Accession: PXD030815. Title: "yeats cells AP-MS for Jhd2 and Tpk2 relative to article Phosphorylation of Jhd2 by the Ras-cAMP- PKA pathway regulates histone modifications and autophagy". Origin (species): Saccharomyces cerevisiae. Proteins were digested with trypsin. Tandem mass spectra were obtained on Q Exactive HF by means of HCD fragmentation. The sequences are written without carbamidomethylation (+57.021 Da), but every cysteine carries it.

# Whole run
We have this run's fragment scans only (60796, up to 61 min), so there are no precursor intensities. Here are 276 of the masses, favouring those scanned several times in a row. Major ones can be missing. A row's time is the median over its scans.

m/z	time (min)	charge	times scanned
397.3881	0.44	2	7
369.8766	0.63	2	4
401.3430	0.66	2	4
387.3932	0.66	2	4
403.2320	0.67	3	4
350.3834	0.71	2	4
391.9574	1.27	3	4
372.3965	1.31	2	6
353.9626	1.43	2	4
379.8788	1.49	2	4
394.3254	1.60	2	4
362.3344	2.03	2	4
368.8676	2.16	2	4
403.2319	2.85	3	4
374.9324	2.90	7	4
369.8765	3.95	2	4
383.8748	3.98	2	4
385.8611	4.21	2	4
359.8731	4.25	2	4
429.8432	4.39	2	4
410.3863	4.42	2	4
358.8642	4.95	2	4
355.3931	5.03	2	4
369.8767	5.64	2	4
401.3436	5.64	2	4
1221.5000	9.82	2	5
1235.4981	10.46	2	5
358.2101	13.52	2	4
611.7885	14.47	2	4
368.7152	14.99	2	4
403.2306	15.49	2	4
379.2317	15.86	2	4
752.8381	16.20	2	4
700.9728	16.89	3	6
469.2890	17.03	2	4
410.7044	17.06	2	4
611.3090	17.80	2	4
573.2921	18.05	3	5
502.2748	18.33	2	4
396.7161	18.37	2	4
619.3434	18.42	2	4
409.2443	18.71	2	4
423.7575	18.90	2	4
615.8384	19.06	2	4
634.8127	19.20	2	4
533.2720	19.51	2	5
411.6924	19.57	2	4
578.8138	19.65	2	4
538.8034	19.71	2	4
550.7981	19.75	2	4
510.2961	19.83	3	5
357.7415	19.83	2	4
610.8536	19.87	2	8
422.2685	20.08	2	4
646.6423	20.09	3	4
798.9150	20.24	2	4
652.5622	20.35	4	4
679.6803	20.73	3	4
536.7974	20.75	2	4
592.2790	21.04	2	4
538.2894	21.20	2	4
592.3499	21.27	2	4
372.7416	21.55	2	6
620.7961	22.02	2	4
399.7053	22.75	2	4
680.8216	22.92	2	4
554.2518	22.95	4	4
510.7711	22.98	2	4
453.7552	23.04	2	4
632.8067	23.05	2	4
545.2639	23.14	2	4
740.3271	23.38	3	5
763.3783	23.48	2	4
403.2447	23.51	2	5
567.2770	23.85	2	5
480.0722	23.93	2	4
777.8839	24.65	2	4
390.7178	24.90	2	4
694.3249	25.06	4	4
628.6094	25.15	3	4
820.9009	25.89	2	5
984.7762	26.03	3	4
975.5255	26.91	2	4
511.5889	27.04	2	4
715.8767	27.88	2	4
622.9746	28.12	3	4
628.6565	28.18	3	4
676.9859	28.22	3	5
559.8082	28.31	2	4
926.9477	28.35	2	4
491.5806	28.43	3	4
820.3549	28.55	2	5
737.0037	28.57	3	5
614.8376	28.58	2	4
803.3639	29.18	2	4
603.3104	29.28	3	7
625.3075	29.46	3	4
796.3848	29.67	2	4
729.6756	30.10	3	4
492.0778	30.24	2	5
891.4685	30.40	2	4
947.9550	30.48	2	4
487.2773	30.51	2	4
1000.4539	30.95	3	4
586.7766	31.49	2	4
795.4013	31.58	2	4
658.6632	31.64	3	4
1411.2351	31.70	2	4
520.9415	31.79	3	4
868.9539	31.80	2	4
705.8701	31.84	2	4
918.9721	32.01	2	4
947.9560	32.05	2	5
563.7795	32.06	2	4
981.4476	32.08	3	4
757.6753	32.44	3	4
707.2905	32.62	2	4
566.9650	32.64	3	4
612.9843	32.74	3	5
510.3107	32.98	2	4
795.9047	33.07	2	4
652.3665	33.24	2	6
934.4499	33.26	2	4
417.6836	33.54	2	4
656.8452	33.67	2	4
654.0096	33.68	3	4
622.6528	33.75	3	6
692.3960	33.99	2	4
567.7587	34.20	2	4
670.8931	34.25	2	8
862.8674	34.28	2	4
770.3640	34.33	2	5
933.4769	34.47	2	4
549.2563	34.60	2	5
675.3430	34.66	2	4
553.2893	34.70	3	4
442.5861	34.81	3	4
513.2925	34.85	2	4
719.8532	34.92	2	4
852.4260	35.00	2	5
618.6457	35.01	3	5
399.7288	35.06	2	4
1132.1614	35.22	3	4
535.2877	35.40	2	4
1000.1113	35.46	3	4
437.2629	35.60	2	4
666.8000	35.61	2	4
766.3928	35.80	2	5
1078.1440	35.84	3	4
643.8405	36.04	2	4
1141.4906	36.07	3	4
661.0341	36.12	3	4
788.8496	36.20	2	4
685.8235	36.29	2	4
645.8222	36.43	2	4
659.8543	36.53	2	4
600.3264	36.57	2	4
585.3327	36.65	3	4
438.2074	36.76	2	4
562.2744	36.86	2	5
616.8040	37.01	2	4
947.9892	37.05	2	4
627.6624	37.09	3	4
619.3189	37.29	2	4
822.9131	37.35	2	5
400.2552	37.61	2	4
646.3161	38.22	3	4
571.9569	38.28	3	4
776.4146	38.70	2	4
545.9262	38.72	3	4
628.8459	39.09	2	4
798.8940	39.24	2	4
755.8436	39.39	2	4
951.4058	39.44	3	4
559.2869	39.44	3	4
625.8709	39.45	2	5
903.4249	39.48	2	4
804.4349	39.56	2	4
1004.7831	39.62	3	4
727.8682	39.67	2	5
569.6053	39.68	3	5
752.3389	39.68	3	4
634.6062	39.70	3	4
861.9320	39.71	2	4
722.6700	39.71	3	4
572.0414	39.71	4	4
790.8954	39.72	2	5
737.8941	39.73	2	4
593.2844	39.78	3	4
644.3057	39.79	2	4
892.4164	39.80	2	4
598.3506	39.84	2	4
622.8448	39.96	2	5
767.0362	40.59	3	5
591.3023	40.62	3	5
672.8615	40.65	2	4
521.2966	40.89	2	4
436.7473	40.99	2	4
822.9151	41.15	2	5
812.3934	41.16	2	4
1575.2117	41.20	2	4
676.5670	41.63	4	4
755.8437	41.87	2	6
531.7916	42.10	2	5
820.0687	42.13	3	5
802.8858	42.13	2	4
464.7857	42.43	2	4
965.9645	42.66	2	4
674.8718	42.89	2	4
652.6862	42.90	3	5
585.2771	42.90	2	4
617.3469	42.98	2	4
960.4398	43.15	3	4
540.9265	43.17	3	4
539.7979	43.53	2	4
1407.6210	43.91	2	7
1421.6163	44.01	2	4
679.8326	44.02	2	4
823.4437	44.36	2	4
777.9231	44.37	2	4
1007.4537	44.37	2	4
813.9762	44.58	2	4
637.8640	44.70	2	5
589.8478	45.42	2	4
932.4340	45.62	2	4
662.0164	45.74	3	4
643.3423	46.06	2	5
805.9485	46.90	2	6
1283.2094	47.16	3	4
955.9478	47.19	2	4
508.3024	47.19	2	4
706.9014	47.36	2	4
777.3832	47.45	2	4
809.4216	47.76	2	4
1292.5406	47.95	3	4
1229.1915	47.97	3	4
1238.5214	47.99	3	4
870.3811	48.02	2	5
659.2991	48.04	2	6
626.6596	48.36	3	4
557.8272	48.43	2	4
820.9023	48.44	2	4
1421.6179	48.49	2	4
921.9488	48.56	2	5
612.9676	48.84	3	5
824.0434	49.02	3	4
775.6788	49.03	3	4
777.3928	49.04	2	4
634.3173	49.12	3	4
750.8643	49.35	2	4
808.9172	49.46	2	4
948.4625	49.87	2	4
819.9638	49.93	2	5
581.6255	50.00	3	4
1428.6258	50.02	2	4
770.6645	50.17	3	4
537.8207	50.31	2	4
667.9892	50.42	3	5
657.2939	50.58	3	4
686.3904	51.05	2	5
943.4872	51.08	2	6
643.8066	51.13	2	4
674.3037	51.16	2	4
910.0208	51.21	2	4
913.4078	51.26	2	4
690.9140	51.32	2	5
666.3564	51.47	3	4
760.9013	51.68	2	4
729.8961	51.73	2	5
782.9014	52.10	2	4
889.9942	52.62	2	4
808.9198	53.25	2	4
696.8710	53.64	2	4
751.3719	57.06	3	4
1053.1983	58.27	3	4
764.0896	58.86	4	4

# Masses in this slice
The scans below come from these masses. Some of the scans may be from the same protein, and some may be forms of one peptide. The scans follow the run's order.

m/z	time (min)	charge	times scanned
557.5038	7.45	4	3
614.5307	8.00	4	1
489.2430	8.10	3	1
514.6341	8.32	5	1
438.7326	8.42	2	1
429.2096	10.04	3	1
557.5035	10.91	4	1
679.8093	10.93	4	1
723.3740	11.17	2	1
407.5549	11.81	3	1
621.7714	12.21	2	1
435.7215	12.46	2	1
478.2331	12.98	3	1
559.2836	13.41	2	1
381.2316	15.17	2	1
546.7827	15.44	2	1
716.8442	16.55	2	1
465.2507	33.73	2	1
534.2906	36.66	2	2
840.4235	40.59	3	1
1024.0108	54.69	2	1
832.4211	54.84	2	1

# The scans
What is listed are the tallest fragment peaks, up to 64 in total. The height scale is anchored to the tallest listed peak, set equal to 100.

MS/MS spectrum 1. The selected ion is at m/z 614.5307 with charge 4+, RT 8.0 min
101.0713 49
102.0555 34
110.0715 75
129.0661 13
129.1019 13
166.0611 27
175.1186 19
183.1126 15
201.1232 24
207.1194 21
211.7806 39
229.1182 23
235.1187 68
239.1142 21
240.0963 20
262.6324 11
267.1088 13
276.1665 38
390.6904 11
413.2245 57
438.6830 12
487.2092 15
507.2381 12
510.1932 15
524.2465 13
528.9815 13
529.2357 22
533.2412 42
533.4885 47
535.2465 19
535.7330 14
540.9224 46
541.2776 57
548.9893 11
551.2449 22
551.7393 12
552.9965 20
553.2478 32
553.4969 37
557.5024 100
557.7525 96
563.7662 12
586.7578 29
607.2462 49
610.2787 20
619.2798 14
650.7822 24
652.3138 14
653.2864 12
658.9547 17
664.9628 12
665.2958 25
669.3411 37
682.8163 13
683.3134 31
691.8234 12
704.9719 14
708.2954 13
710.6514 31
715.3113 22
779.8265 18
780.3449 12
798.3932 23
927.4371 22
Interpreted peaks: 175.1186: y1 +R, 276.1665: y2 +T, 413.2245: y3 +H, 207.1194: y3 2+, 541.2776: y4 +Q, 669.3411: y5 +Q, 798.3932: y6 +E, 927.4371: y7 +E, 563.7662: y9 2+ +AQ, 691.8234: y11 2+ +QQ, 507.2381: y12 3+ +H, 540.9224: y13 3+ +T, 664.9628: y16 3+ +EQD, 710.6514: y17 3+ +H, 533.2412: y17 4+, 557.5024: y18 4+ +P, 229.1182: b2 +LD, 665.2958: b11 2+, 553.2478: b14 3+ +AQE, 262.6324: y4-NH3 2+, 652.3138: y5-NH3, 390.6904: y6-H2O 2+, 619.2798: y10-NH3 2+, 682.8163: y11-H2O 2+, 683.3134: y11-NH3 2+, 201.1232: a2, 610.2787: prec-NH3 4+, 235.1187: int(PH), 239.1142: int(TH), 267.1088: int(HE), 510.1932: int(HEQD), 607.2462: int(PHEQD), 708.2954: int(PHEQDT), 101.0713: immonium Q, 102.0555: immonium E, 110.0715: immonium H, 533.4885: y17 4+ isotope, 557.7525: y18 4+ isotope
Peptide call: LDPHEQDTHQQAQEEQQHTR
Confidence: 99%

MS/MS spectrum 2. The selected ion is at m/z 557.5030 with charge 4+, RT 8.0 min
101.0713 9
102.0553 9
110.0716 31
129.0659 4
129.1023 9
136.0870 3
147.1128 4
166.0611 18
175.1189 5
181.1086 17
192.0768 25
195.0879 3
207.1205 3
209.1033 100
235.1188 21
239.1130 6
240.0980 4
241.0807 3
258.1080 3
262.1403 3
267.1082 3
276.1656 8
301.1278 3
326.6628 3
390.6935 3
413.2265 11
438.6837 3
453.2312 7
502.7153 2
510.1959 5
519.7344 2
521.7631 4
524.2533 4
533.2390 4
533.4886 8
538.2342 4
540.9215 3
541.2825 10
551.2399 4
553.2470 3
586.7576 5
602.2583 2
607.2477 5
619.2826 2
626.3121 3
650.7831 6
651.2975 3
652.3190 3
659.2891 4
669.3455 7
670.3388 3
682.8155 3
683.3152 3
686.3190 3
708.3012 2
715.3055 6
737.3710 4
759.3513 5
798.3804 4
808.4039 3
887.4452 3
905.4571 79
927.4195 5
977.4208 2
Compared with scan 1, the neutral mass is about 228.11 Da lighter. Recurring here: scan 1's y3, y3 2+, y4, y5, y6, y7, y13 3+ and y17 4+. Shifted by that mass, divided by the ion's charge: that scan's b11 2+ to 551.2399 (b9 2+ here).
Interpreted peaks: 175.1189: y1 +R, 276.1656: y2 +T, 413.2265: y3 +H, 207.1205: y3 2+, 541.2825: y4 +Q, 669.3455: y5 +Q, 798.3804: y6 +E, 927.4195: y7 +E, 540.9215: y13 3+, 533.2390: y17 4+, 235.1188: b2 +PH, 607.2477: b5 +EQD, 708.3012: b6 +T, 551.2399: b9 2+ +HQQ, 586.7576: b10 2+ +A, 650.7831: b11 2+ +Q, 715.3055: b12 2+ +E, 524.2533: y4-NH3, 262.1403: y4-H2O 2+, 652.3190: y5-NH3, 326.6628: y5-NH3 2+, 390.6935: y6-H2O 2+, 519.7344: y8-NH3 2+, 619.2826: y10-NH3 2+, 682.8155: y11-H2O 2+, 683.3152: y11-NH3 2+, 553.2470: prec-NH3 4+, 510.1959: int(HEQD), 101.0713: immonium Q, 102.0553: immonium E, 110.0716: immonium H, 533.4886: y17 4+ isotope
Peptide call: PHEQDTHQQAQEEQQHTR
Confidence: 99%

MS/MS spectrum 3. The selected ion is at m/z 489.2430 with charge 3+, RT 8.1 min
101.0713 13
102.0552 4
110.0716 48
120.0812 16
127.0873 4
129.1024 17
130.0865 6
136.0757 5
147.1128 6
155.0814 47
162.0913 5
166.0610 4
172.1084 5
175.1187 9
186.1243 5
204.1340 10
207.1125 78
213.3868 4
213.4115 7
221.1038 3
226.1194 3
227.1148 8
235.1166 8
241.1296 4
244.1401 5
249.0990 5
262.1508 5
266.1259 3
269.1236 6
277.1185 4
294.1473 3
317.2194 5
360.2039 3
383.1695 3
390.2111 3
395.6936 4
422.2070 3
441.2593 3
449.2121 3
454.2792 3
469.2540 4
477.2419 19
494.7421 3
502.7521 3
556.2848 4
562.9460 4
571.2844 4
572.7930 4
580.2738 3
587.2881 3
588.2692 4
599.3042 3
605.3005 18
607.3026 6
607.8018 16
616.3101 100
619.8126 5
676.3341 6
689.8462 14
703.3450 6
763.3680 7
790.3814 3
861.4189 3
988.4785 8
Interpreted peaks: 175.1187: y1 +R, 262.1508: y2 +S, 390.2111: y3 +Q, 477.2419: y4 +S, 605.3005: y5 +Q, 676.3341: y6 +A, 763.3680: y7 +S, 988.4785: y9 +PQ, 494.7421: y9 2+, 572.7930: y10 2+ +R, 616.3101: y11 2+ +S, 689.8462: y12 2+ +F, 703.3450: b6, 790.3814: b7 +S, 395.6936: b7 2+, 861.4189: b8 +A, 244.1401: y2-H2O, 587.2881: y5-H2O, 588.2692: y5-NH3, 607.3026: y11-H2O 2+, 607.8018: y11-NH3 2+, 422.2070: b8-H2O 2+, 207.1125: a2, 294.1473: a3, 226.1194: int(PQ), 469.2540: int(SRPQ), 101.0713: immonium Q, 120.0812: immonium F
Peptide call: SFSRPQSAQSQSR
Confidence: 99%

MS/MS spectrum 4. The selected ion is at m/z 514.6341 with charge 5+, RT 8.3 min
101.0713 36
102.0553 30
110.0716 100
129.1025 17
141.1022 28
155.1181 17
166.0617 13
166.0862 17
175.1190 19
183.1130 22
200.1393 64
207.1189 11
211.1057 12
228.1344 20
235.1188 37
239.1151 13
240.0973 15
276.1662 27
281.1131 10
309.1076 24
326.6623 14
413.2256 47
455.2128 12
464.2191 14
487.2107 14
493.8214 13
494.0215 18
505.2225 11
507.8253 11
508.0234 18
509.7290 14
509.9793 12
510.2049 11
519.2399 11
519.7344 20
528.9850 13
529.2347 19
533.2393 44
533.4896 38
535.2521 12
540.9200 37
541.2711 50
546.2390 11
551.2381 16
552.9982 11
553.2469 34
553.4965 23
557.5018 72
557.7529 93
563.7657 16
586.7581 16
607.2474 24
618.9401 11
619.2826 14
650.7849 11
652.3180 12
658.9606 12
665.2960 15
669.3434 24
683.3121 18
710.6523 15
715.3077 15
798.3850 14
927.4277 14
Relative to scan 1, the neutral mass is about 114.04 Da heavier. Shared peaks include that scan's y3, y3 2+, y5, y6, y7, y9 2+, y13 3+ and y17 3+.
Interpreted peaks: 175.1190: y1 +R, 276.1662: y2 +T, 413.2256: y3 +H, 207.1189: y3 2+, 669.3434: y5 +QQ, 798.3850: y6 +E, 927.4277: y7 +E, 464.2191: y7 2+, 563.7657: y9 2+ +AQ, 540.9200: y13 3+, 710.6523: y17 3+, 228.1344: b2 +NL, 652.3180: y5-NH3, 326.6623: y5-NH3 2+, 455.2128: y7-H2O 2+, 519.2399: y8-H2O 2+, 519.7344: y8-NH3 2+, 619.2826: y10-NH3 2+, 683.3121: y11-NH3 2+, 211.1057: b2-NH3, 200.1393: a2, 607.2474: int(PHEQD), 101.0713: immonium Q, 102.0553: immonium E, 110.0716: immonium H
Peptide call: NLDPHEQDTHQQAQEEQQHTR
Confidence: 99%

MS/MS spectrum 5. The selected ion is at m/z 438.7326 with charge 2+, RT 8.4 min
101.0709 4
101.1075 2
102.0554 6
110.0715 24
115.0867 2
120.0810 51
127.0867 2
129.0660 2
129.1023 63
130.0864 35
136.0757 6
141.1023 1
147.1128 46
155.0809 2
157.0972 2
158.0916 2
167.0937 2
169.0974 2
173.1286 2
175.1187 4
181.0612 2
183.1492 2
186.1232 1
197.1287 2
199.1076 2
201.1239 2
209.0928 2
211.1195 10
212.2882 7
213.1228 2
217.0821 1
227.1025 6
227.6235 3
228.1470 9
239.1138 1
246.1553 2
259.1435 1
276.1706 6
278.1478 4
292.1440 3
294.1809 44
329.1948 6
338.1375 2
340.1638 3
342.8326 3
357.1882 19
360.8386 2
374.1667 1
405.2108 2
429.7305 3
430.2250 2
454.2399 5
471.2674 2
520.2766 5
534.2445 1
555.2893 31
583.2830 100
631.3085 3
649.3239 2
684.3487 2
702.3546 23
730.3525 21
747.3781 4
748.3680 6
Interpreted peaks: 147.1128: y1 +K, 294.1809: y2 +F, 520.2766: y4 +PE, 649.3239: y5 +E, 228.1470: b2 +AR, 357.1882: b3 +E, 454.2399: b4 +P, 227.6235: b4 2+, 583.2830: b5 +E, 292.1440: b5 2+, 730.3525: b6 +F, 129.1023: y1-H2O, 130.0864: y1-NH3, 276.1706: y2-H2O, 405.2108: y3-H2O, 631.3085: y5-H2O, 211.1195: b2-NH3, 340.1638: b3-NH3, 329.1948: a3, 555.2893: a5, 702.3546: a6, 429.7305: prec-H2O 2+, 199.1076: int(EP-CO), 209.0928: int(EP-H2O), 227.1025: int(EP), 101.1075: immonium K, 102.0554: immonium E, 120.0810: immonium F
Peptide call: AREPEFK
Confidence: 98%

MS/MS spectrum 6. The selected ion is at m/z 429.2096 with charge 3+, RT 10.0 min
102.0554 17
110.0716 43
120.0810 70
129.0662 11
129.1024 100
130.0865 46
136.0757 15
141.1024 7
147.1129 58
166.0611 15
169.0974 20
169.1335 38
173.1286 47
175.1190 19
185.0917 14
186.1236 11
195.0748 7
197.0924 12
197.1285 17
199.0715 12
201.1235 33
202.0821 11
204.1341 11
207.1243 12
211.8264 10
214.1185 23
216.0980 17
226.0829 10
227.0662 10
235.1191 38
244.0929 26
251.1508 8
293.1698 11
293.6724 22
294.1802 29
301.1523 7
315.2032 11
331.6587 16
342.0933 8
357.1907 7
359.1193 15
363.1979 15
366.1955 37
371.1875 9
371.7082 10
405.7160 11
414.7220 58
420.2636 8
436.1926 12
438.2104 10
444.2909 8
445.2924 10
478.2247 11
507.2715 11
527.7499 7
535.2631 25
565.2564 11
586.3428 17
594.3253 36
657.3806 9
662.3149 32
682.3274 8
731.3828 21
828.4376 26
Interpreted peaks: 147.1129: y1 +K, 294.1802: y2 +F, 197.1285: y3 2+ +V, 594.3253: y5 +SN, 731.3828: y6 +H, 366.1955: y6 2+, 828.4376: y7 +P, 414.7220: y7 2+, 214.1185: b2 +VN, 129.1024: y1-H2O, 130.0865: y1-NH3, 357.1907: y6-H2O 2+, 405.7160: y7-H2O 2+, 527.7499: y9-H2O 2+, 197.0924: b2-NH3, 186.1236: a2, 301.1523: int(SNV), 359.1193: int(NED), 436.1926: int(PHSN), 438.2104: int(HSNV), 535.2631: int(PHSNV), 682.3274: int(PHSNVF), 102.0554: immonium E, 110.0716: immonium H, 120.0810: immonium F
Peptide call: VNEDPHSNVFK
Confidence: 99%

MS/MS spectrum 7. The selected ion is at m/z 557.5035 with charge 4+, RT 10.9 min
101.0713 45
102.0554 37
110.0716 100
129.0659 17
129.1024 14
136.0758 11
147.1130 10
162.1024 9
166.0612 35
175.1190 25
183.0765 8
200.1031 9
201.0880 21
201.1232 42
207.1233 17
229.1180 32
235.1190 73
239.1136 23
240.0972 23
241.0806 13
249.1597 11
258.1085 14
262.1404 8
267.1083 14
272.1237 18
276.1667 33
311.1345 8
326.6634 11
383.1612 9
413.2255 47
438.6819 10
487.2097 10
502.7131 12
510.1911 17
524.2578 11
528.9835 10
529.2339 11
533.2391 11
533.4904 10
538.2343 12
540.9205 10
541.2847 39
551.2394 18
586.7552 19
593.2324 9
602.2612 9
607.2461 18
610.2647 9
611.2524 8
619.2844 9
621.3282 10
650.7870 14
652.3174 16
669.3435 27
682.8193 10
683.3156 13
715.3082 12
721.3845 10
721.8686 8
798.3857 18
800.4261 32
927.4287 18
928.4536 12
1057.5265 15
The same precursor as scan 2, but 3 min later. Shared peaks include that scan's y2, y3, y4, y5, y6, y7, y13 3+ and y17 4+.
Interpreted peaks: 175.1190: y1 +R, 276.1667: y2 +T, 413.2255: y3 +H, 541.2847: y4 +Q, 669.3435: y5 +Q, 798.3857: y6 +E, 927.4287: y7 +E, 540.9205: y13 3+, 533.2391: y17 4+, 235.1190: b2 +PH, 607.2461: b5 +EQD, 487.2097: b8 2+ +THQ, 551.2394: b9 2+ +Q, 586.7552: b10 2+ +A, 650.7870: b11 2+ +Q, 715.3082: b12 2+ +E, 524.2578: y4-NH3, 262.1404: y4-H2O 2+, 652.3174: y5-NH3, 326.6634: y5-NH3 2+, 619.2844: y10-NH3 2+, 682.8193: y11-H2O 2+, 683.3156: y11-NH3 2+, 207.1233: a2, 200.1031: int(QA), 239.1136: int(TH), 240.0972: int(EQ-H2O), 258.1085: int(EQ), 267.1083: int(HE), 510.1911: int(HEQD), 101.0713: immonium Q, 102.0554: immonium E, 110.0716: immonium H, 533.4904: y17 4+ isotope
Peptide call: PHEQDTHQQAQEEQQHTR
Confidence: 99%

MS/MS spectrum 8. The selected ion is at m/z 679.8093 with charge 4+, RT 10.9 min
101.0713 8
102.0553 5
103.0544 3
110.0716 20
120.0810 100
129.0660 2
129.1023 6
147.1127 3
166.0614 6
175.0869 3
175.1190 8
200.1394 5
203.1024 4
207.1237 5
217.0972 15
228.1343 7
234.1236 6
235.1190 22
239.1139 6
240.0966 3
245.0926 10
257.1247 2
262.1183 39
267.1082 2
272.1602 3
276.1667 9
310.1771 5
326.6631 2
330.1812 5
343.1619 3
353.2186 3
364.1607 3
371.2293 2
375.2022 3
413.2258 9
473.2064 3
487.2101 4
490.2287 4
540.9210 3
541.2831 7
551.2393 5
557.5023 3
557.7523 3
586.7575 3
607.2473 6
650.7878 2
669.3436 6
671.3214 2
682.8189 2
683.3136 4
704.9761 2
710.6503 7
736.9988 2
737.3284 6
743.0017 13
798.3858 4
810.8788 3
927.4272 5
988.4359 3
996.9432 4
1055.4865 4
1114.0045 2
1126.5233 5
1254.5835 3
Against scan 4, this peptide measures about 147.07 Da heavier. Recurring here: that scan's y1, y2, y3, y5, y6, y7, y13 3+ and y17 3+. Moved by the same mass: that scan's b2 to 375.2022 (b3 here).
Interpreted peaks: 175.1190: y1 +R, 276.1667: y2 +T, 413.2258: y3 +H, 541.2831: y4 +Q, 669.3436: y5 +Q, 798.3858: y6 +E, 927.4272: y7 +E, 1055.4865: y8 +Q, 1126.5233: y9 +A, 1254.5835: y10 +Q, 810.8788: y13 2+ +THQ, 540.9210: y13 3+, 996.9432: y16 2+ +EQD, 710.6503: y17 3+ +H, 1114.0045: y18 2+ +P, 743.0017: y18 3+, 262.1183: b2 +FN, 375.2022: b3 +L, 490.2287: b4 +D, 326.6631: y5-NH3 2+, 682.8189: y11-H2O 2+, 683.3136: y11-NH3 2+, 988.4359: y16-NH3 2+, 245.0926: b2-NH3, 473.2064: b4-NH3, 234.1236: a2, 200.1394: int(NL-CO), 207.1237: int(PH-CO), 228.1343: int(NL), 235.1190: int(PH), 239.1139: int(TH), 257.1247: int(QQ), 267.1082: int(HE), 343.1619: int(NLD), 364.1607: int(PHE), 607.2473: int(PHEQD), 101.0713: immonium Q, 102.0553: immonium E, 110.0716: immonium H, 120.0810: immonium F
Peptide call: FNLDPHEQDTHQQAQEEQQHTR
Confidence: 99%

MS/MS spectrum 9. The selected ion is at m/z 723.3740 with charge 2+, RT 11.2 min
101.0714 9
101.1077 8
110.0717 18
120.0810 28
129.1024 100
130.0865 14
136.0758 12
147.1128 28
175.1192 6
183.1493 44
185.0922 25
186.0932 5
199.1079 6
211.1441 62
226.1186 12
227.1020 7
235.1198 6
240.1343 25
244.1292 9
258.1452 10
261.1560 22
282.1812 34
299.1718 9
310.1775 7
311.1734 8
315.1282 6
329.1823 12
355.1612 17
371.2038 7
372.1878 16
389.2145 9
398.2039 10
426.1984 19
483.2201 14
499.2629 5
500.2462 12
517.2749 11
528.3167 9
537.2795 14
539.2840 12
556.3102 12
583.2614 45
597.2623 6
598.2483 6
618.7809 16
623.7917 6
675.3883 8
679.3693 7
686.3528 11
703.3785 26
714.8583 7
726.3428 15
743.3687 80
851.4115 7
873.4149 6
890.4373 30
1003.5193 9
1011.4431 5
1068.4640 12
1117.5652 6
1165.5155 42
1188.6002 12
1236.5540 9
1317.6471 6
Interpreted peaks: 147.1128: y1 +K, 261.1560: y2 +N, 389.2145: y3 +Q, 517.2749: y4 +Q, 743.3687: y6 +PE, 372.1878: y6 2+, 890.4373: y7 +F, 1003.5193: y8 +L, 1117.5652: y9 +N, 1188.6002: y10 +A, 1317.6471: y11 +E, 258.1452: b2 +KE, 329.1823: b3 +A, 556.3102: b5 +NL, 703.3785: b6 +F, 129.1024: y1-H2O, 130.0865: y1-NH3, 244.1292: y2-NH3, 371.2038: y3-H2O, 499.2629: y4-H2O, 500.2462: y4-NH3, 726.3428: y6-NH3, 873.4149: y7-NH3, 240.1343: b2-H2O, 311.1734: b3-H2O, 426.1984: b4-NH3, 539.2840: b5-NH3, 686.3528: b6-NH3, 101.1077: a1, 528.3167: a5, 714.8583: prec-NH3 2+, 199.1079: int(PE-CO), 227.1020: int(PE), 299.1718: int(ANL), 315.1282: int(EAN), 355.1612: int(PEQ), 483.2201: int(PEQQ), 597.2623: int(PEQQN), 101.0714: immonium Q, 120.0810: immonium F
Peptide call: KEANLFPEQQNK
Confidence: 99%

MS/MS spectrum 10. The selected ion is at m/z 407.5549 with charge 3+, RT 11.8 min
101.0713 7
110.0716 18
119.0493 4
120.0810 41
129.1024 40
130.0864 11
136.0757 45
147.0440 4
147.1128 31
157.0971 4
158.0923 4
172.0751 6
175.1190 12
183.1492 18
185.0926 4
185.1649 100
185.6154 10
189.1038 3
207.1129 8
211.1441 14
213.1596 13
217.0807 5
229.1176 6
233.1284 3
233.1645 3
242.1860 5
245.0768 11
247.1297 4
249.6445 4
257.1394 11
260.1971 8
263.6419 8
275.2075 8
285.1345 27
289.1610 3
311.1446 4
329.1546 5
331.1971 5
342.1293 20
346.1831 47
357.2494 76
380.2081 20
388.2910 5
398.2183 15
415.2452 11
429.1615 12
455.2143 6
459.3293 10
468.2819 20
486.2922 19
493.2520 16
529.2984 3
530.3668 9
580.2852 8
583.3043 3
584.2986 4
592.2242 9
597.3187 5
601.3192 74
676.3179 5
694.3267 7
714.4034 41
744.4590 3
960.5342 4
Interpreted peaks: 147.1128: y1 +K, 275.2075: y2 +K, 388.2910: y3 +L, 459.3293: y4 +A, 530.3668: y5 +A, 744.4590: y7 +DV, 960.5342: y9 +SE, 529.2984: y10 2+ +P, 592.2242: b5, 129.1024: y1-H2O, 130.0864: y1-NH3, 233.1284: a2, 136.0757: immonium Y
Peptide call: YPSEDVAALKK
Confidence: 90%

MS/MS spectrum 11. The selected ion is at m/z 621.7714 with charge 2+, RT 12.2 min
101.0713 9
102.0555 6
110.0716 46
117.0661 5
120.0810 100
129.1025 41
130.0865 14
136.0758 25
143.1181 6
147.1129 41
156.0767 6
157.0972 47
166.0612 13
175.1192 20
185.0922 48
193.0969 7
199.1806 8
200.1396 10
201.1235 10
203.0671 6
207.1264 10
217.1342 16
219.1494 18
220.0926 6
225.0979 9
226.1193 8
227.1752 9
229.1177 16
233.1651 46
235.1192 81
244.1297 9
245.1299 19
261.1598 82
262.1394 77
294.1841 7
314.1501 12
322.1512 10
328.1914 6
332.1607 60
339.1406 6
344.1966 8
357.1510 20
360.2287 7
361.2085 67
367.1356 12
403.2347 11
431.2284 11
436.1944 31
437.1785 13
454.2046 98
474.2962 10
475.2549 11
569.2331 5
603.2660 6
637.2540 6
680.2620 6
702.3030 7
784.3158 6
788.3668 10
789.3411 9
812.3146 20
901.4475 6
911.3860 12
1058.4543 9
Interpreted peaks: 220.0926: y2 +SN, 357.1510: y3 +H, 454.2046: y4 +P, 569.2331: y5 +D, 812.3146: y7 +NE, 911.3860: y8 +V, 1058.4543: y9 +F, 185.0922: b2 +SP, 332.1607: b3 +F, 431.2284: b4 +V, 789.3411: b7 +NED, 203.0671: y2-NH3, 339.1406: y3-H2O, 436.1944: y4-H2O, 437.1785: y4-NH3, 680.2620: y6-H2O, 314.1501: b3-H2O, 157.0972: a2, 403.2347: a4, 217.1342: int(PF-CO), 225.0979: int(HS), 235.1192: int(PH), 245.1299: int(PF), 322.1512: int(PHS), 344.1966: int(PFV), 102.0555: immonium E, 110.0716: immonium H, 120.0810: immonium F
Peptide call: SPFVNEDPHSN
Confidence: 99%

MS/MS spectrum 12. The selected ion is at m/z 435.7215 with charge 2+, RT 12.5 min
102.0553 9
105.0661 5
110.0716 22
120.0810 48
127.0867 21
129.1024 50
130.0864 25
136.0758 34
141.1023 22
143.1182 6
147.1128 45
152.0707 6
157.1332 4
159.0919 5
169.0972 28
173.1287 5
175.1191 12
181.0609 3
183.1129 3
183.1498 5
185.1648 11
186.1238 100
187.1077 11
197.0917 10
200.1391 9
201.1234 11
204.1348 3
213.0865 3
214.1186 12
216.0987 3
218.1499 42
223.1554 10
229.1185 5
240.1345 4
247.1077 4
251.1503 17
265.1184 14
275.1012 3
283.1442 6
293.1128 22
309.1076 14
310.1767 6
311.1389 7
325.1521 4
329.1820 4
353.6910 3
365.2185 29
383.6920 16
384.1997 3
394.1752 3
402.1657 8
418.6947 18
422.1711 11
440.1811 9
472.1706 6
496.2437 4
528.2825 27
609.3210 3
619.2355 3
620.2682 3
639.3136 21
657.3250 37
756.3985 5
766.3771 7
Interpreted peaks: 147.1128: y1 +K, 218.1499: y2 +A, 365.2185: y3 +F, 528.2825: y4 +Y, 657.3250: y5 +E, 756.3985: y6 +V, 214.1186: b2 +NV, 129.1024: y1-H2O, 130.0864: y1-NH3, 200.1391: y2-H2O, 201.1234: y2-NH3, 639.3136: y5-H2O, 197.0917: b2-NH3, 325.1521: b3-H2O, 186.1238: a2, 229.1185: int(VE), 265.1184: int(EY-CO), 275.1012: int(EY-H2O), 283.1442: int(YF-CO), 293.1128: int(EY), 311.1389: int(YF), 422.1711: int(EYF-H2O), 440.1811: int(EYF), 102.0553: immonium E, 120.0810: immonium F, 136.0758: immonium Y
Peptide call: NVEYFAK
Confidence: 99%

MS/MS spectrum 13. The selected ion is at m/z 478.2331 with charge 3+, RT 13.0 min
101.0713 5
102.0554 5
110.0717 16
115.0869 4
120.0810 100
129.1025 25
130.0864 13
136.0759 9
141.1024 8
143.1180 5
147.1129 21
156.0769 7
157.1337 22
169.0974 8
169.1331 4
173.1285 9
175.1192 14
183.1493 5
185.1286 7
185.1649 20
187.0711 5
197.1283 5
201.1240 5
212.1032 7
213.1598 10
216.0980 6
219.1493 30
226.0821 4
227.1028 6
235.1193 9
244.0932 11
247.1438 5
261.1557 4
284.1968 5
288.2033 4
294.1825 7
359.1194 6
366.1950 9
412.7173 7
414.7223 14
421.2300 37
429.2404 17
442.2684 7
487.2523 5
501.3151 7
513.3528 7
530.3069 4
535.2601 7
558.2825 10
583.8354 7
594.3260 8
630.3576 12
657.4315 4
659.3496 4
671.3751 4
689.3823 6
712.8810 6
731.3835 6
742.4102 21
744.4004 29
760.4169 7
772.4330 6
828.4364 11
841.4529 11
Against scan 6, this peptide measures about 147.07 Da heavier. Recurring here: scan 6's y1, y2, y3 2+, y5, y6, y6 2+, y7 and y7 2+.
Interpreted peaks: 147.1129: y1 +K, 294.1825: y2 +F, 197.1283: y3 2+ +V, 594.3260: y5 +SN, 731.3835: y6 +H, 366.1950: y6 2+, 828.4364: y7 +P, 414.7223: y7 2+, 247.1438: b2 +FV, 129.1025: y1-H2O, 130.0864: y1-NH3, 219.1493: a2, 359.1194: int(NED), 535.2601: int(PHSNV), 102.0554: immonium E, 110.0717: immonium H, 120.0810: immonium F
Peptide call: FVNEDPHSNVFK
Confidence: 99%

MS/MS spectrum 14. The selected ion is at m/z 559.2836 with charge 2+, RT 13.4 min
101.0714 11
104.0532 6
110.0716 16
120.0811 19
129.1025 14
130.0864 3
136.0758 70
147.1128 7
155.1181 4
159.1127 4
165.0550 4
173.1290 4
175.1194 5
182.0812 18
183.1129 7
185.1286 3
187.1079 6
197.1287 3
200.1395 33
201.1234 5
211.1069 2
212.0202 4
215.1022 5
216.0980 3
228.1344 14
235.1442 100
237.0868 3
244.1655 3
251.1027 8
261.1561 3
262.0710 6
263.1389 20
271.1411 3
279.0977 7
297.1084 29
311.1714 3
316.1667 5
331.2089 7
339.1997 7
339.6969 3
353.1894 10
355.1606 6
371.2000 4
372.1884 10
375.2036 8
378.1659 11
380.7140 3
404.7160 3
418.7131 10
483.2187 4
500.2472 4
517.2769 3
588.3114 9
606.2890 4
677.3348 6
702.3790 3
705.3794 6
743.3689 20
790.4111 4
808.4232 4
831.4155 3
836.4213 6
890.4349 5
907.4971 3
Compared with scan 9, this peptide measures about 328.18 Da lighter. Shared peaks include that scan's y1, y2, y4, y6, y6 2+ and y7. Shifted by that mass: scan 9's b5 to 228.1344 (b2 here), b6 to 375.2036 (b3 here).
Interpreted peaks: 147.1128: y1 +K, 261.1561: y2 +N, 517.2769: y4 +QQ, 743.3689: y6 +PE, 372.1884: y6 2+, 890.4349: y7 +F, 228.1344: b2 +NL, 375.2036: b3 +F, 129.1025: y1-H2O, 130.0864: y1-NH3, 500.2472: y4-NH3, 211.1069: b2-NH3, 200.1395: a2, 355.1606: int(PEQ), 483.2187: int(PEQQ), 101.0714: immonium Q, 120.0811: immonium F
Peptide call: NLFPEQQNK
Confidence: 99%

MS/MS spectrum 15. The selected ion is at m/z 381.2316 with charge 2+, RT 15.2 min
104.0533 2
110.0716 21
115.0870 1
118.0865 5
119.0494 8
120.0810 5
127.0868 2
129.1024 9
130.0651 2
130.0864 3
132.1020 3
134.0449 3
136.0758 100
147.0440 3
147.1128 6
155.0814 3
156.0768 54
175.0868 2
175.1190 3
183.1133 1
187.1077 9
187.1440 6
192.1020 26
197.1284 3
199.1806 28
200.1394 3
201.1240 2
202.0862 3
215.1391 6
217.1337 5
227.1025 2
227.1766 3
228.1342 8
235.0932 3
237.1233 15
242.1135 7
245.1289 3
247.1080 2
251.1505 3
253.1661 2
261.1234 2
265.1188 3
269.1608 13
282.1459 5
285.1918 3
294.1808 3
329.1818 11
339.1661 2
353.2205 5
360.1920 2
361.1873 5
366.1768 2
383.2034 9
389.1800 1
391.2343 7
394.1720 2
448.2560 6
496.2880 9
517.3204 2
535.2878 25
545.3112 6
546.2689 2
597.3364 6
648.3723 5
Interpreted peaks: 147.1128: y1 +K, 294.1808: y2 +F, 391.2343: y3 +P, 448.2560: y4 +G, 535.2878: y5 +S, 648.3723: y6 +I, 227.1766: b2 +LI, 129.1024: y1-H2O, 130.0864: y1-NH3, 353.2205: b4-H2O, 597.3364: b6-H2O, 199.1806: a2, 120.0810: immonium F
Peptide call: LISGPFK
Confidence: 99%

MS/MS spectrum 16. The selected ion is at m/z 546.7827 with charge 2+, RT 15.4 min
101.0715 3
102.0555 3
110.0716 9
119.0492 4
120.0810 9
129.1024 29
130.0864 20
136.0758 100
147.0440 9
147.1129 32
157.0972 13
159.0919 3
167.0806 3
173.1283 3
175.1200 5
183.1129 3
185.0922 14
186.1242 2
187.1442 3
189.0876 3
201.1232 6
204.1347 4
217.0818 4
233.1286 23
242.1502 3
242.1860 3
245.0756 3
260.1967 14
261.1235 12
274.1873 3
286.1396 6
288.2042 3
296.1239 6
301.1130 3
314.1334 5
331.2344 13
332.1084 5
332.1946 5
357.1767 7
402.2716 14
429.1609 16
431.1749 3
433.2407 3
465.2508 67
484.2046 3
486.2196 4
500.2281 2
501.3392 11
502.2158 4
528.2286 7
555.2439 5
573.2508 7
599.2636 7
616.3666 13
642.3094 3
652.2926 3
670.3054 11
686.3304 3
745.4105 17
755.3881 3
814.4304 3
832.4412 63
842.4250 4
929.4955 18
Against scan 10, this peptide measures about 128.09 Da lighter. Recurring here: that scan's y1. Moved by the same mass: that scan's y3 to 260.1967 (y2 here), y4 to 331.2344 (y3 here), y5 to 402.2716 (y4 here), y7 to 616.3666 (y6 here), y9 to 832.4412 (y8 here).
Interpreted peaks: 147.1129: y1 +K, 260.1967: y2 +L, 331.2344: y3 +A, 402.2716: y4 +A, 501.3392: y5 +V, 616.3666: y6 +D, 745.4105: y7 +E, 832.4412: y8 +S, 929.4955: y9 +P, 465.2508: y9 2+, 261.1235: b2 +YP, 129.1024: y1-H2O, 130.0864: y1-NH3, 242.1860: y2-H2O, 814.4304: y8-H2O, 233.1286: a2, 157.0972: int(PS-CO), 167.0806: int(PS-H2O), 185.0922: int(PS), 189.0876: int(SE-CO), 217.0818: int(SE), 242.1502: int(VAA), 245.0756: int(ED), 286.1396: int(DVA), 296.1239: int(PSE-H2O), 314.1334: int(PSE), 332.1084: int(SED), 357.1767: int(DVAA), 429.1609: int(PSED), 431.1749: int(SEDV), 528.2286: int(PSEDV), 599.2636: int(PSEDVA), 102.0555: immonium E, 136.0758: immonium Y
Peptide call: YPSEDVAALK
Confidence: 99%

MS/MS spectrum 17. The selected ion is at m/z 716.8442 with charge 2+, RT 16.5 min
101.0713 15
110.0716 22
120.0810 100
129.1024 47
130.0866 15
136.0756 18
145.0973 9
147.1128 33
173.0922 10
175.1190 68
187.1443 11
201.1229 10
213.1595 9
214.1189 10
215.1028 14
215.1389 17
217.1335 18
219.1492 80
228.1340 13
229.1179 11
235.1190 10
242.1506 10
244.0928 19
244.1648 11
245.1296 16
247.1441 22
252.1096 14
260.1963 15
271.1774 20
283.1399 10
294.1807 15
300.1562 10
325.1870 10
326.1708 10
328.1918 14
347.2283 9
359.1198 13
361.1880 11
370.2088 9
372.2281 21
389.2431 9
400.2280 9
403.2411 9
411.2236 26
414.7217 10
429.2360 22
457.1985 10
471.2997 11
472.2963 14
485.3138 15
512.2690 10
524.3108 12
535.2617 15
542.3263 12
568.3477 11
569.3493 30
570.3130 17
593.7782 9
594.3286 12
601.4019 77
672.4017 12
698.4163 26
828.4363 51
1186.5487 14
The same neutral mass as scan 13, in a different charge state, but 4 min later. Shared peaks include that scan's b2, y1, y2, y5, y7 and y7 2+.
Interpreted peaks: 147.1128: y1 +K, 294.1807: y2 +F, 594.3286: y5 +SNV, 828.4363: y7 +PH, 414.7217: y7 2+, 1186.5487: y10 +NED, 593.7782: y10 2+, 247.1441: b2 +FV, 361.1880: b3 +N, 129.1024: y1-H2O, 130.0866: y1-NH3, 219.1492: a2, 359.1198: int(NED), 535.2617: int(PHSNV), 110.0716: immonium H, 120.0810: immonium F
Peptide call: FVNEDPHSNVFK
Confidence: 99%

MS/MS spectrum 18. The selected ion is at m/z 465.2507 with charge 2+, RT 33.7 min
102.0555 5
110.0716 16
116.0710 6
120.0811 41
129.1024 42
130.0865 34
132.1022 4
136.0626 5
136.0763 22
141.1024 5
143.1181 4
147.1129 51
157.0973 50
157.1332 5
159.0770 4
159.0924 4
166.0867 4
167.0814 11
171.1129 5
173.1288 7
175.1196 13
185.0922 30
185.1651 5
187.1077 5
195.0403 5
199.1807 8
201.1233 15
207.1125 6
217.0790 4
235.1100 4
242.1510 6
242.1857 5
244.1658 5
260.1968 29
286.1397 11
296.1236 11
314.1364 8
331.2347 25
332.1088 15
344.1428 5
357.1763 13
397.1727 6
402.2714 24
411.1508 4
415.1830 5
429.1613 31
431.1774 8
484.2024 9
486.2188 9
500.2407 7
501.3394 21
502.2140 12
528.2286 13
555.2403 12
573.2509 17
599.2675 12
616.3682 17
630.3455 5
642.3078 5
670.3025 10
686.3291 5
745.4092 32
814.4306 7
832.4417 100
Compared with scan 16, the neutral mass is about 163.06 Da lighter. Recurring here: that scan's y1, y2, y3, y4, y5, y6, y7 and y8.
Interpreted peaks: 147.1129: y1 +K, 260.1968: y2 +L, 331.2347: y3 +A, 402.2714: y4 +A, 501.3394: y5 +V, 616.3682: y6 +D, 745.4092: y7 +E, 832.4417: y8 +S, 185.0922: b2 +PS, 314.1364: b3 +E, 429.1613: b4 +D, 528.2286: b5 +V, 599.2675: b6 +A, 670.3025: b7 +A, 129.1024: y1-H2O, 130.0865: y1-NH3, 242.1857: y2-H2O, 814.4306: y8-H2O, 167.0814: b2-H2O, 296.1236: b3-H2O, 411.1508: b4-H2O, 157.0973: a2, 286.1397: a3, 642.3078: a7, 143.1181: int(VA-CO), 171.1129: int(VA), 242.1510: int(VAA), 332.1088: int(SED), 344.1428: int(EDV), 357.1763: int(DVAA), 415.1830: int(EDVA), 431.1774: int(SEDV), 102.0555: immonium E
Peptide call: PSEDVAALK
Confidence: 99%

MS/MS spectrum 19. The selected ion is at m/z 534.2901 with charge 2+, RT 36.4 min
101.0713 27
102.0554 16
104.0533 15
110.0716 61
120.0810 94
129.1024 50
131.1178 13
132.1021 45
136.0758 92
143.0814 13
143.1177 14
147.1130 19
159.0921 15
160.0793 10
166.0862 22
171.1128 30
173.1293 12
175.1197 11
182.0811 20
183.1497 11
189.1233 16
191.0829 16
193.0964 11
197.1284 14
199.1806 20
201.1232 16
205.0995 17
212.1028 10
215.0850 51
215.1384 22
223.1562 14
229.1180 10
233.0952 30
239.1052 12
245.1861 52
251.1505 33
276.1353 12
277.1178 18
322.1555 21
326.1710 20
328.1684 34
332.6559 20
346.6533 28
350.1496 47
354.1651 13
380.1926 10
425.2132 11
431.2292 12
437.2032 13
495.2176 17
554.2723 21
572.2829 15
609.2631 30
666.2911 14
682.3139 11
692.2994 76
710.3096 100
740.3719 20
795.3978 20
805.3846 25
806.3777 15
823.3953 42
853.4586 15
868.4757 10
Interpreted peaks: 132.1021: y1 +I, 245.1861: y2 +L, 251.1505: b2 +HL, 380.1926: b3 +E, 495.2176: b4 +D, 609.2631: b5 +N, 710.3096: b6 +T, 823.3953: b7 +L, 239.1052: b4-H2O 2+, 692.2994: b6-H2O, 346.6533: b6-H2O 2+, 805.3846: b7-H2O, 223.1562: a2, 682.3139: a6, 795.3978: a7, 102.0554: immonium E, 110.0716: immonium H
Peptide call: HLEDNTLLI
Confidence: 99%

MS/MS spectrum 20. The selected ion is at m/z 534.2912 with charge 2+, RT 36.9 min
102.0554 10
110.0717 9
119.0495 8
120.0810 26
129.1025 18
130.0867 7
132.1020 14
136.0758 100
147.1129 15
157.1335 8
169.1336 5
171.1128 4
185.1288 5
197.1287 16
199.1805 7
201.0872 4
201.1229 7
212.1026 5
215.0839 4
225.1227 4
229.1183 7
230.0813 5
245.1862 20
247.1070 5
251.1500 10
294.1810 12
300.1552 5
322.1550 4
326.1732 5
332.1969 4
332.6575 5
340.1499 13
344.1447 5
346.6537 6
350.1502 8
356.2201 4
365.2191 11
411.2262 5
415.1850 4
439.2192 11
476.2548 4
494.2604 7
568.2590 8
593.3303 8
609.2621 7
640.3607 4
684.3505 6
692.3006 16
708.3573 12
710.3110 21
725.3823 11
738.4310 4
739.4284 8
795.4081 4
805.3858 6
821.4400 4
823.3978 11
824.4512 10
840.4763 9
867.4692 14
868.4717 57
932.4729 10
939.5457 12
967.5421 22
The same precursor as scan 19 and at about the same time. Recurring here: scan 19's b2, b5, b6, b7, y1 and y2.
Interpreted peaks: 132.1020: y1 +I, 245.1862: y2 +L, 251.1500: b2 +HL, 609.2621: b5 +EDN, 710.3110: b6 +T, 823.3978: b7 +L, 692.3006: b6-H2O, 346.6537: b6-H2O 2+, 805.3858: b7-H2O, 102.0554: immonium E, 110.0717: immonium H
Peptide call: HLEDNTLLI
Confidence: 99%

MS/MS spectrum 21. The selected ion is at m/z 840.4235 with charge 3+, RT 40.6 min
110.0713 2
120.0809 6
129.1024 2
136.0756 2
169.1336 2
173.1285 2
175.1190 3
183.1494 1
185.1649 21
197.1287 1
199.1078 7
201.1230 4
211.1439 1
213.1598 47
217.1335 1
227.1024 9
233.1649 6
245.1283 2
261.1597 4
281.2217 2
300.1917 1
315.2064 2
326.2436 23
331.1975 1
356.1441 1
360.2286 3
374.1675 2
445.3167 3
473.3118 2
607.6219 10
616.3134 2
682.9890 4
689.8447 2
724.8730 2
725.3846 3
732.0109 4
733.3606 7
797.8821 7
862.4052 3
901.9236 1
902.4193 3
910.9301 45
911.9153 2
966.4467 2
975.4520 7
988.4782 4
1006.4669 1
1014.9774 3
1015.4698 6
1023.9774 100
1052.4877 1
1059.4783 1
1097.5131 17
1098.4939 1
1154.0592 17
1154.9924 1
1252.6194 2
Relative to scan 3, the neutral mass is about 1053.54 Da heavier. Shared peaks include that scan's y1, y9, y11 2+ and y12 2+.
Interpreted peaks: 175.1190: y1 +R, 988.4782: y9, 616.3134: y11 2+ +SR, 689.8447: y12 2+ +F, 733.3606: y13 2+ +S, 797.8821: y14 2+ +E, 862.4052: y15 2+ +E, 910.9301: y16 2+ +P, 975.4520: y17 2+ +E, 1023.9774: y18 2+ +P, 1097.5131: y19 2+ +F, 732.0109: y19 3+, 1154.0592: y20 2+ +L, 213.1598: b2 +IV, 326.2436: b3 +L, 473.3118: b4 +F, 901.9236: y16-H2O 2+, 902.4193: y16-NH3 2+, 966.4467: y17-H2O 2+, 1014.9774: y18-H2O 2+, 1015.4698: y18-NH3 2+, 185.1649: a2, 445.3167: a4, 199.1078: int(PE-CO), 217.1335: int(FP-CO), 227.1024: int(PE), 233.1649: int(LF-CO), 245.1283: int(FP), 261.1597: int(LF), 356.1441: int(EPE), 360.2286: int(VLF), 374.1675: int(SAQS), 120.0809: immonium F
Peptide call: IVLFPEPEESFSRPQSAQSQSR
Confidence: 99%

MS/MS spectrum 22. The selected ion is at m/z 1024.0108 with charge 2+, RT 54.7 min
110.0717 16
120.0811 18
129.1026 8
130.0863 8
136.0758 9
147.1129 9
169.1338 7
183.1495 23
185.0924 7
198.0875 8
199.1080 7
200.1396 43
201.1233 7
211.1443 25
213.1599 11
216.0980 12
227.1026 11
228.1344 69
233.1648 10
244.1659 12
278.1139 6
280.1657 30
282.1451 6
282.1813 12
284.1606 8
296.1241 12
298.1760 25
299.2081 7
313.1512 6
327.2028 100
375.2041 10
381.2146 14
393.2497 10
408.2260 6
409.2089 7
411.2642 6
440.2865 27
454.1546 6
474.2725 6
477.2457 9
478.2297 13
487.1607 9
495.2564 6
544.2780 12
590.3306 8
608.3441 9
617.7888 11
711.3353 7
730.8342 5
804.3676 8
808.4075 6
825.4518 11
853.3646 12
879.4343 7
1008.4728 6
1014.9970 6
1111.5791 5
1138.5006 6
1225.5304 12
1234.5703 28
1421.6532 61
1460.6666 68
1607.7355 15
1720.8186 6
Interpreted peaks: 879.4343: y8, 1008.4728: y9 +E, 1234.5703: y11 +PE, 617.7888: y11 2+, 1460.6666: y13 +PE, 730.8342: y13 2+, 1607.7355: y14 +F, 804.3676: y14 2+, 1720.8186: y15 +L, 228.1344: b2 +NI, 327.2028: b3 +V, 440.2865: b4 +L, 200.1396: a2, 299.2081: a3, 1014.9970: prec-H2O 2+, 198.0875: int(QS-H2O), 199.1080: int(PE-CO), 213.1599: int(IV), 216.0980: int(QS), 227.1026: int(PE), 313.1512: int(PQS), 120.0811: immonium F
Peptide call: NIVLFPEPEESFSRPQSA
Confidence: 90%

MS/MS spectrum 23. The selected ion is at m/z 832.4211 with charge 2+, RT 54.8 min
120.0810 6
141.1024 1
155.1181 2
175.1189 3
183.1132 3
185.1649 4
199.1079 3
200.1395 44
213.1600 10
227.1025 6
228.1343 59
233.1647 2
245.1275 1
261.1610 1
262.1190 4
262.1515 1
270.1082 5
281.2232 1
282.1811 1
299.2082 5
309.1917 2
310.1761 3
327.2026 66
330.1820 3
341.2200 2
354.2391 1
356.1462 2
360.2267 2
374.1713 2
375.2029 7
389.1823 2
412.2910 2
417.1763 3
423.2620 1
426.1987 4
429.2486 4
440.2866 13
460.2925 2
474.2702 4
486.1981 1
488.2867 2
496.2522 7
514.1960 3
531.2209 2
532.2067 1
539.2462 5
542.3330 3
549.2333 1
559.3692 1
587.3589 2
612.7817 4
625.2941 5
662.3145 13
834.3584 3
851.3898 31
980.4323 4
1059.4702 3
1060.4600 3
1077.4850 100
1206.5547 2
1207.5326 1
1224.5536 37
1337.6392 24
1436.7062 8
Against scan 22, this peptide measures about 383.18 Da lighter. Recurring here: that scan's b2, b3 and b4. Shifted by that mass, divided by the ion's charge: that scan's y8 to 496.2522 (y4 here), y9 to 625.2941 (y5 here), y11 to 851.3898 (y7 here), y11 2+ to 426.1987 (y7 2+ here), y13 to 1077.4850 (y9 here).
Interpreted peaks: 175.1189: y1 +R, 262.1515: y2 +S, 496.2522: y4 +SF, 625.2941: y5 +E, 851.3898: y7 +PE, 426.1987: y7 2+, 980.4323: y8 +E, 1077.4850: y9 +P, 539.2462: y9 2+, 1224.5536: y10 +F, 612.7817: y10 2+, 1337.6392: y11 +L, 1436.7062: y12 +V, 228.1343: b2 +NI, 327.2026: b3 +V, 440.2866: b4 +L, 587.3589: b5 +F, 245.1275: y2-NH3, 834.3584: y7-NH3, 1059.4702: y9-H2O, 1060.4600: y9-NH3, 1207.5326: y10-NH3, 309.1917: b3-H2O, 310.1761: b3-NH3, 423.2620: b4-NH3, 200.1395: a2, 299.2082: a3, 412.2910: a4, 185.1649: int(IV-CO), 199.1079: int(PE-CO), 213.1600: int(IV), 227.1025: int(PE), 233.1647: int(LF-CO), 261.1610: int(LF), 356.1462: int(EPE), 360.2267: int(VLF), 374.1713: int(FPE), 120.0810: immonium F
Peptide call: NIVLFPEPEESFSR
Confidence: 99%

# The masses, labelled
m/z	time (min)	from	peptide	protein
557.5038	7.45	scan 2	PHEQDTHQQAQEEQQHTR	BCY1
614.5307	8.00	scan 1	LDPHEQDTHQQAQEEQQHTR	BCY1
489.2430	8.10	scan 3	SFSRPQSAQSQSR	BCY1
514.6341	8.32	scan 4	NLDPHEQDTHQQAQEEQQHTR	BCY1
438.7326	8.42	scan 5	AREPEFK	BCY1
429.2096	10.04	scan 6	VNEDPHSNVFK	BCY1
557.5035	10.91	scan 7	PHEQDTHQQAQEEQQHTR	BCY1
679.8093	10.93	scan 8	FNLDPHEQDTHQQAQEEQQHTR	BCY1
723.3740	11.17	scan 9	KEANLFPEQQNK	RPL6A
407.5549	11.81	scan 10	YPSEDVAALKK	RPL6A
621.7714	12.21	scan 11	SPFVNEDPHSN	BCY1
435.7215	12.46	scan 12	NVEYFAK	RPL6A (or a close relative)
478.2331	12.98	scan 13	FVNEDPHSNVFK	BCY1
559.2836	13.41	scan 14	NLFPEQQNK	RPL6A
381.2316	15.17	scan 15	LISGPFK	RPL6A
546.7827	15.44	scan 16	YPSEDVAALK	RPL6A
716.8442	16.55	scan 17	FVNEDPHSNVFK	BCY1
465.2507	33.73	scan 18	PSEDVAALK	RPL6A
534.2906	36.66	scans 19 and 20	HLEDNTLLI	RPL6A
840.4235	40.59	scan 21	IVLFPEPEESFSRPQSAQSQSR	BCY1
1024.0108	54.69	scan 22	NIVLFPEPEESFSRPQSA	BCY1
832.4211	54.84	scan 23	NIVLFPEPEESFSR	BCY1

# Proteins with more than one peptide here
- Scans 1, 2, 3, 4, 5, 6, 7, 8, 11, 13, 17, 21, 22 and 23: 12 peptides of cAMP-dependent protein kinase regulatory subunit (BCY1, P07278). These scans cover residues 49-55, 58-80, 89-102 and 105-126 of its 416 residues.
- Scans 9, 10, 12, 14, 15, 16, 18, 19 and 20: 8 peptides of Large ribosomal subunit protein eL6A (RPL6A, Q02326). These scans cover residues 10-20, 57-70, 102-108 and 117-128 of its 176 residues. 1 of the peptides could also come from a close relative.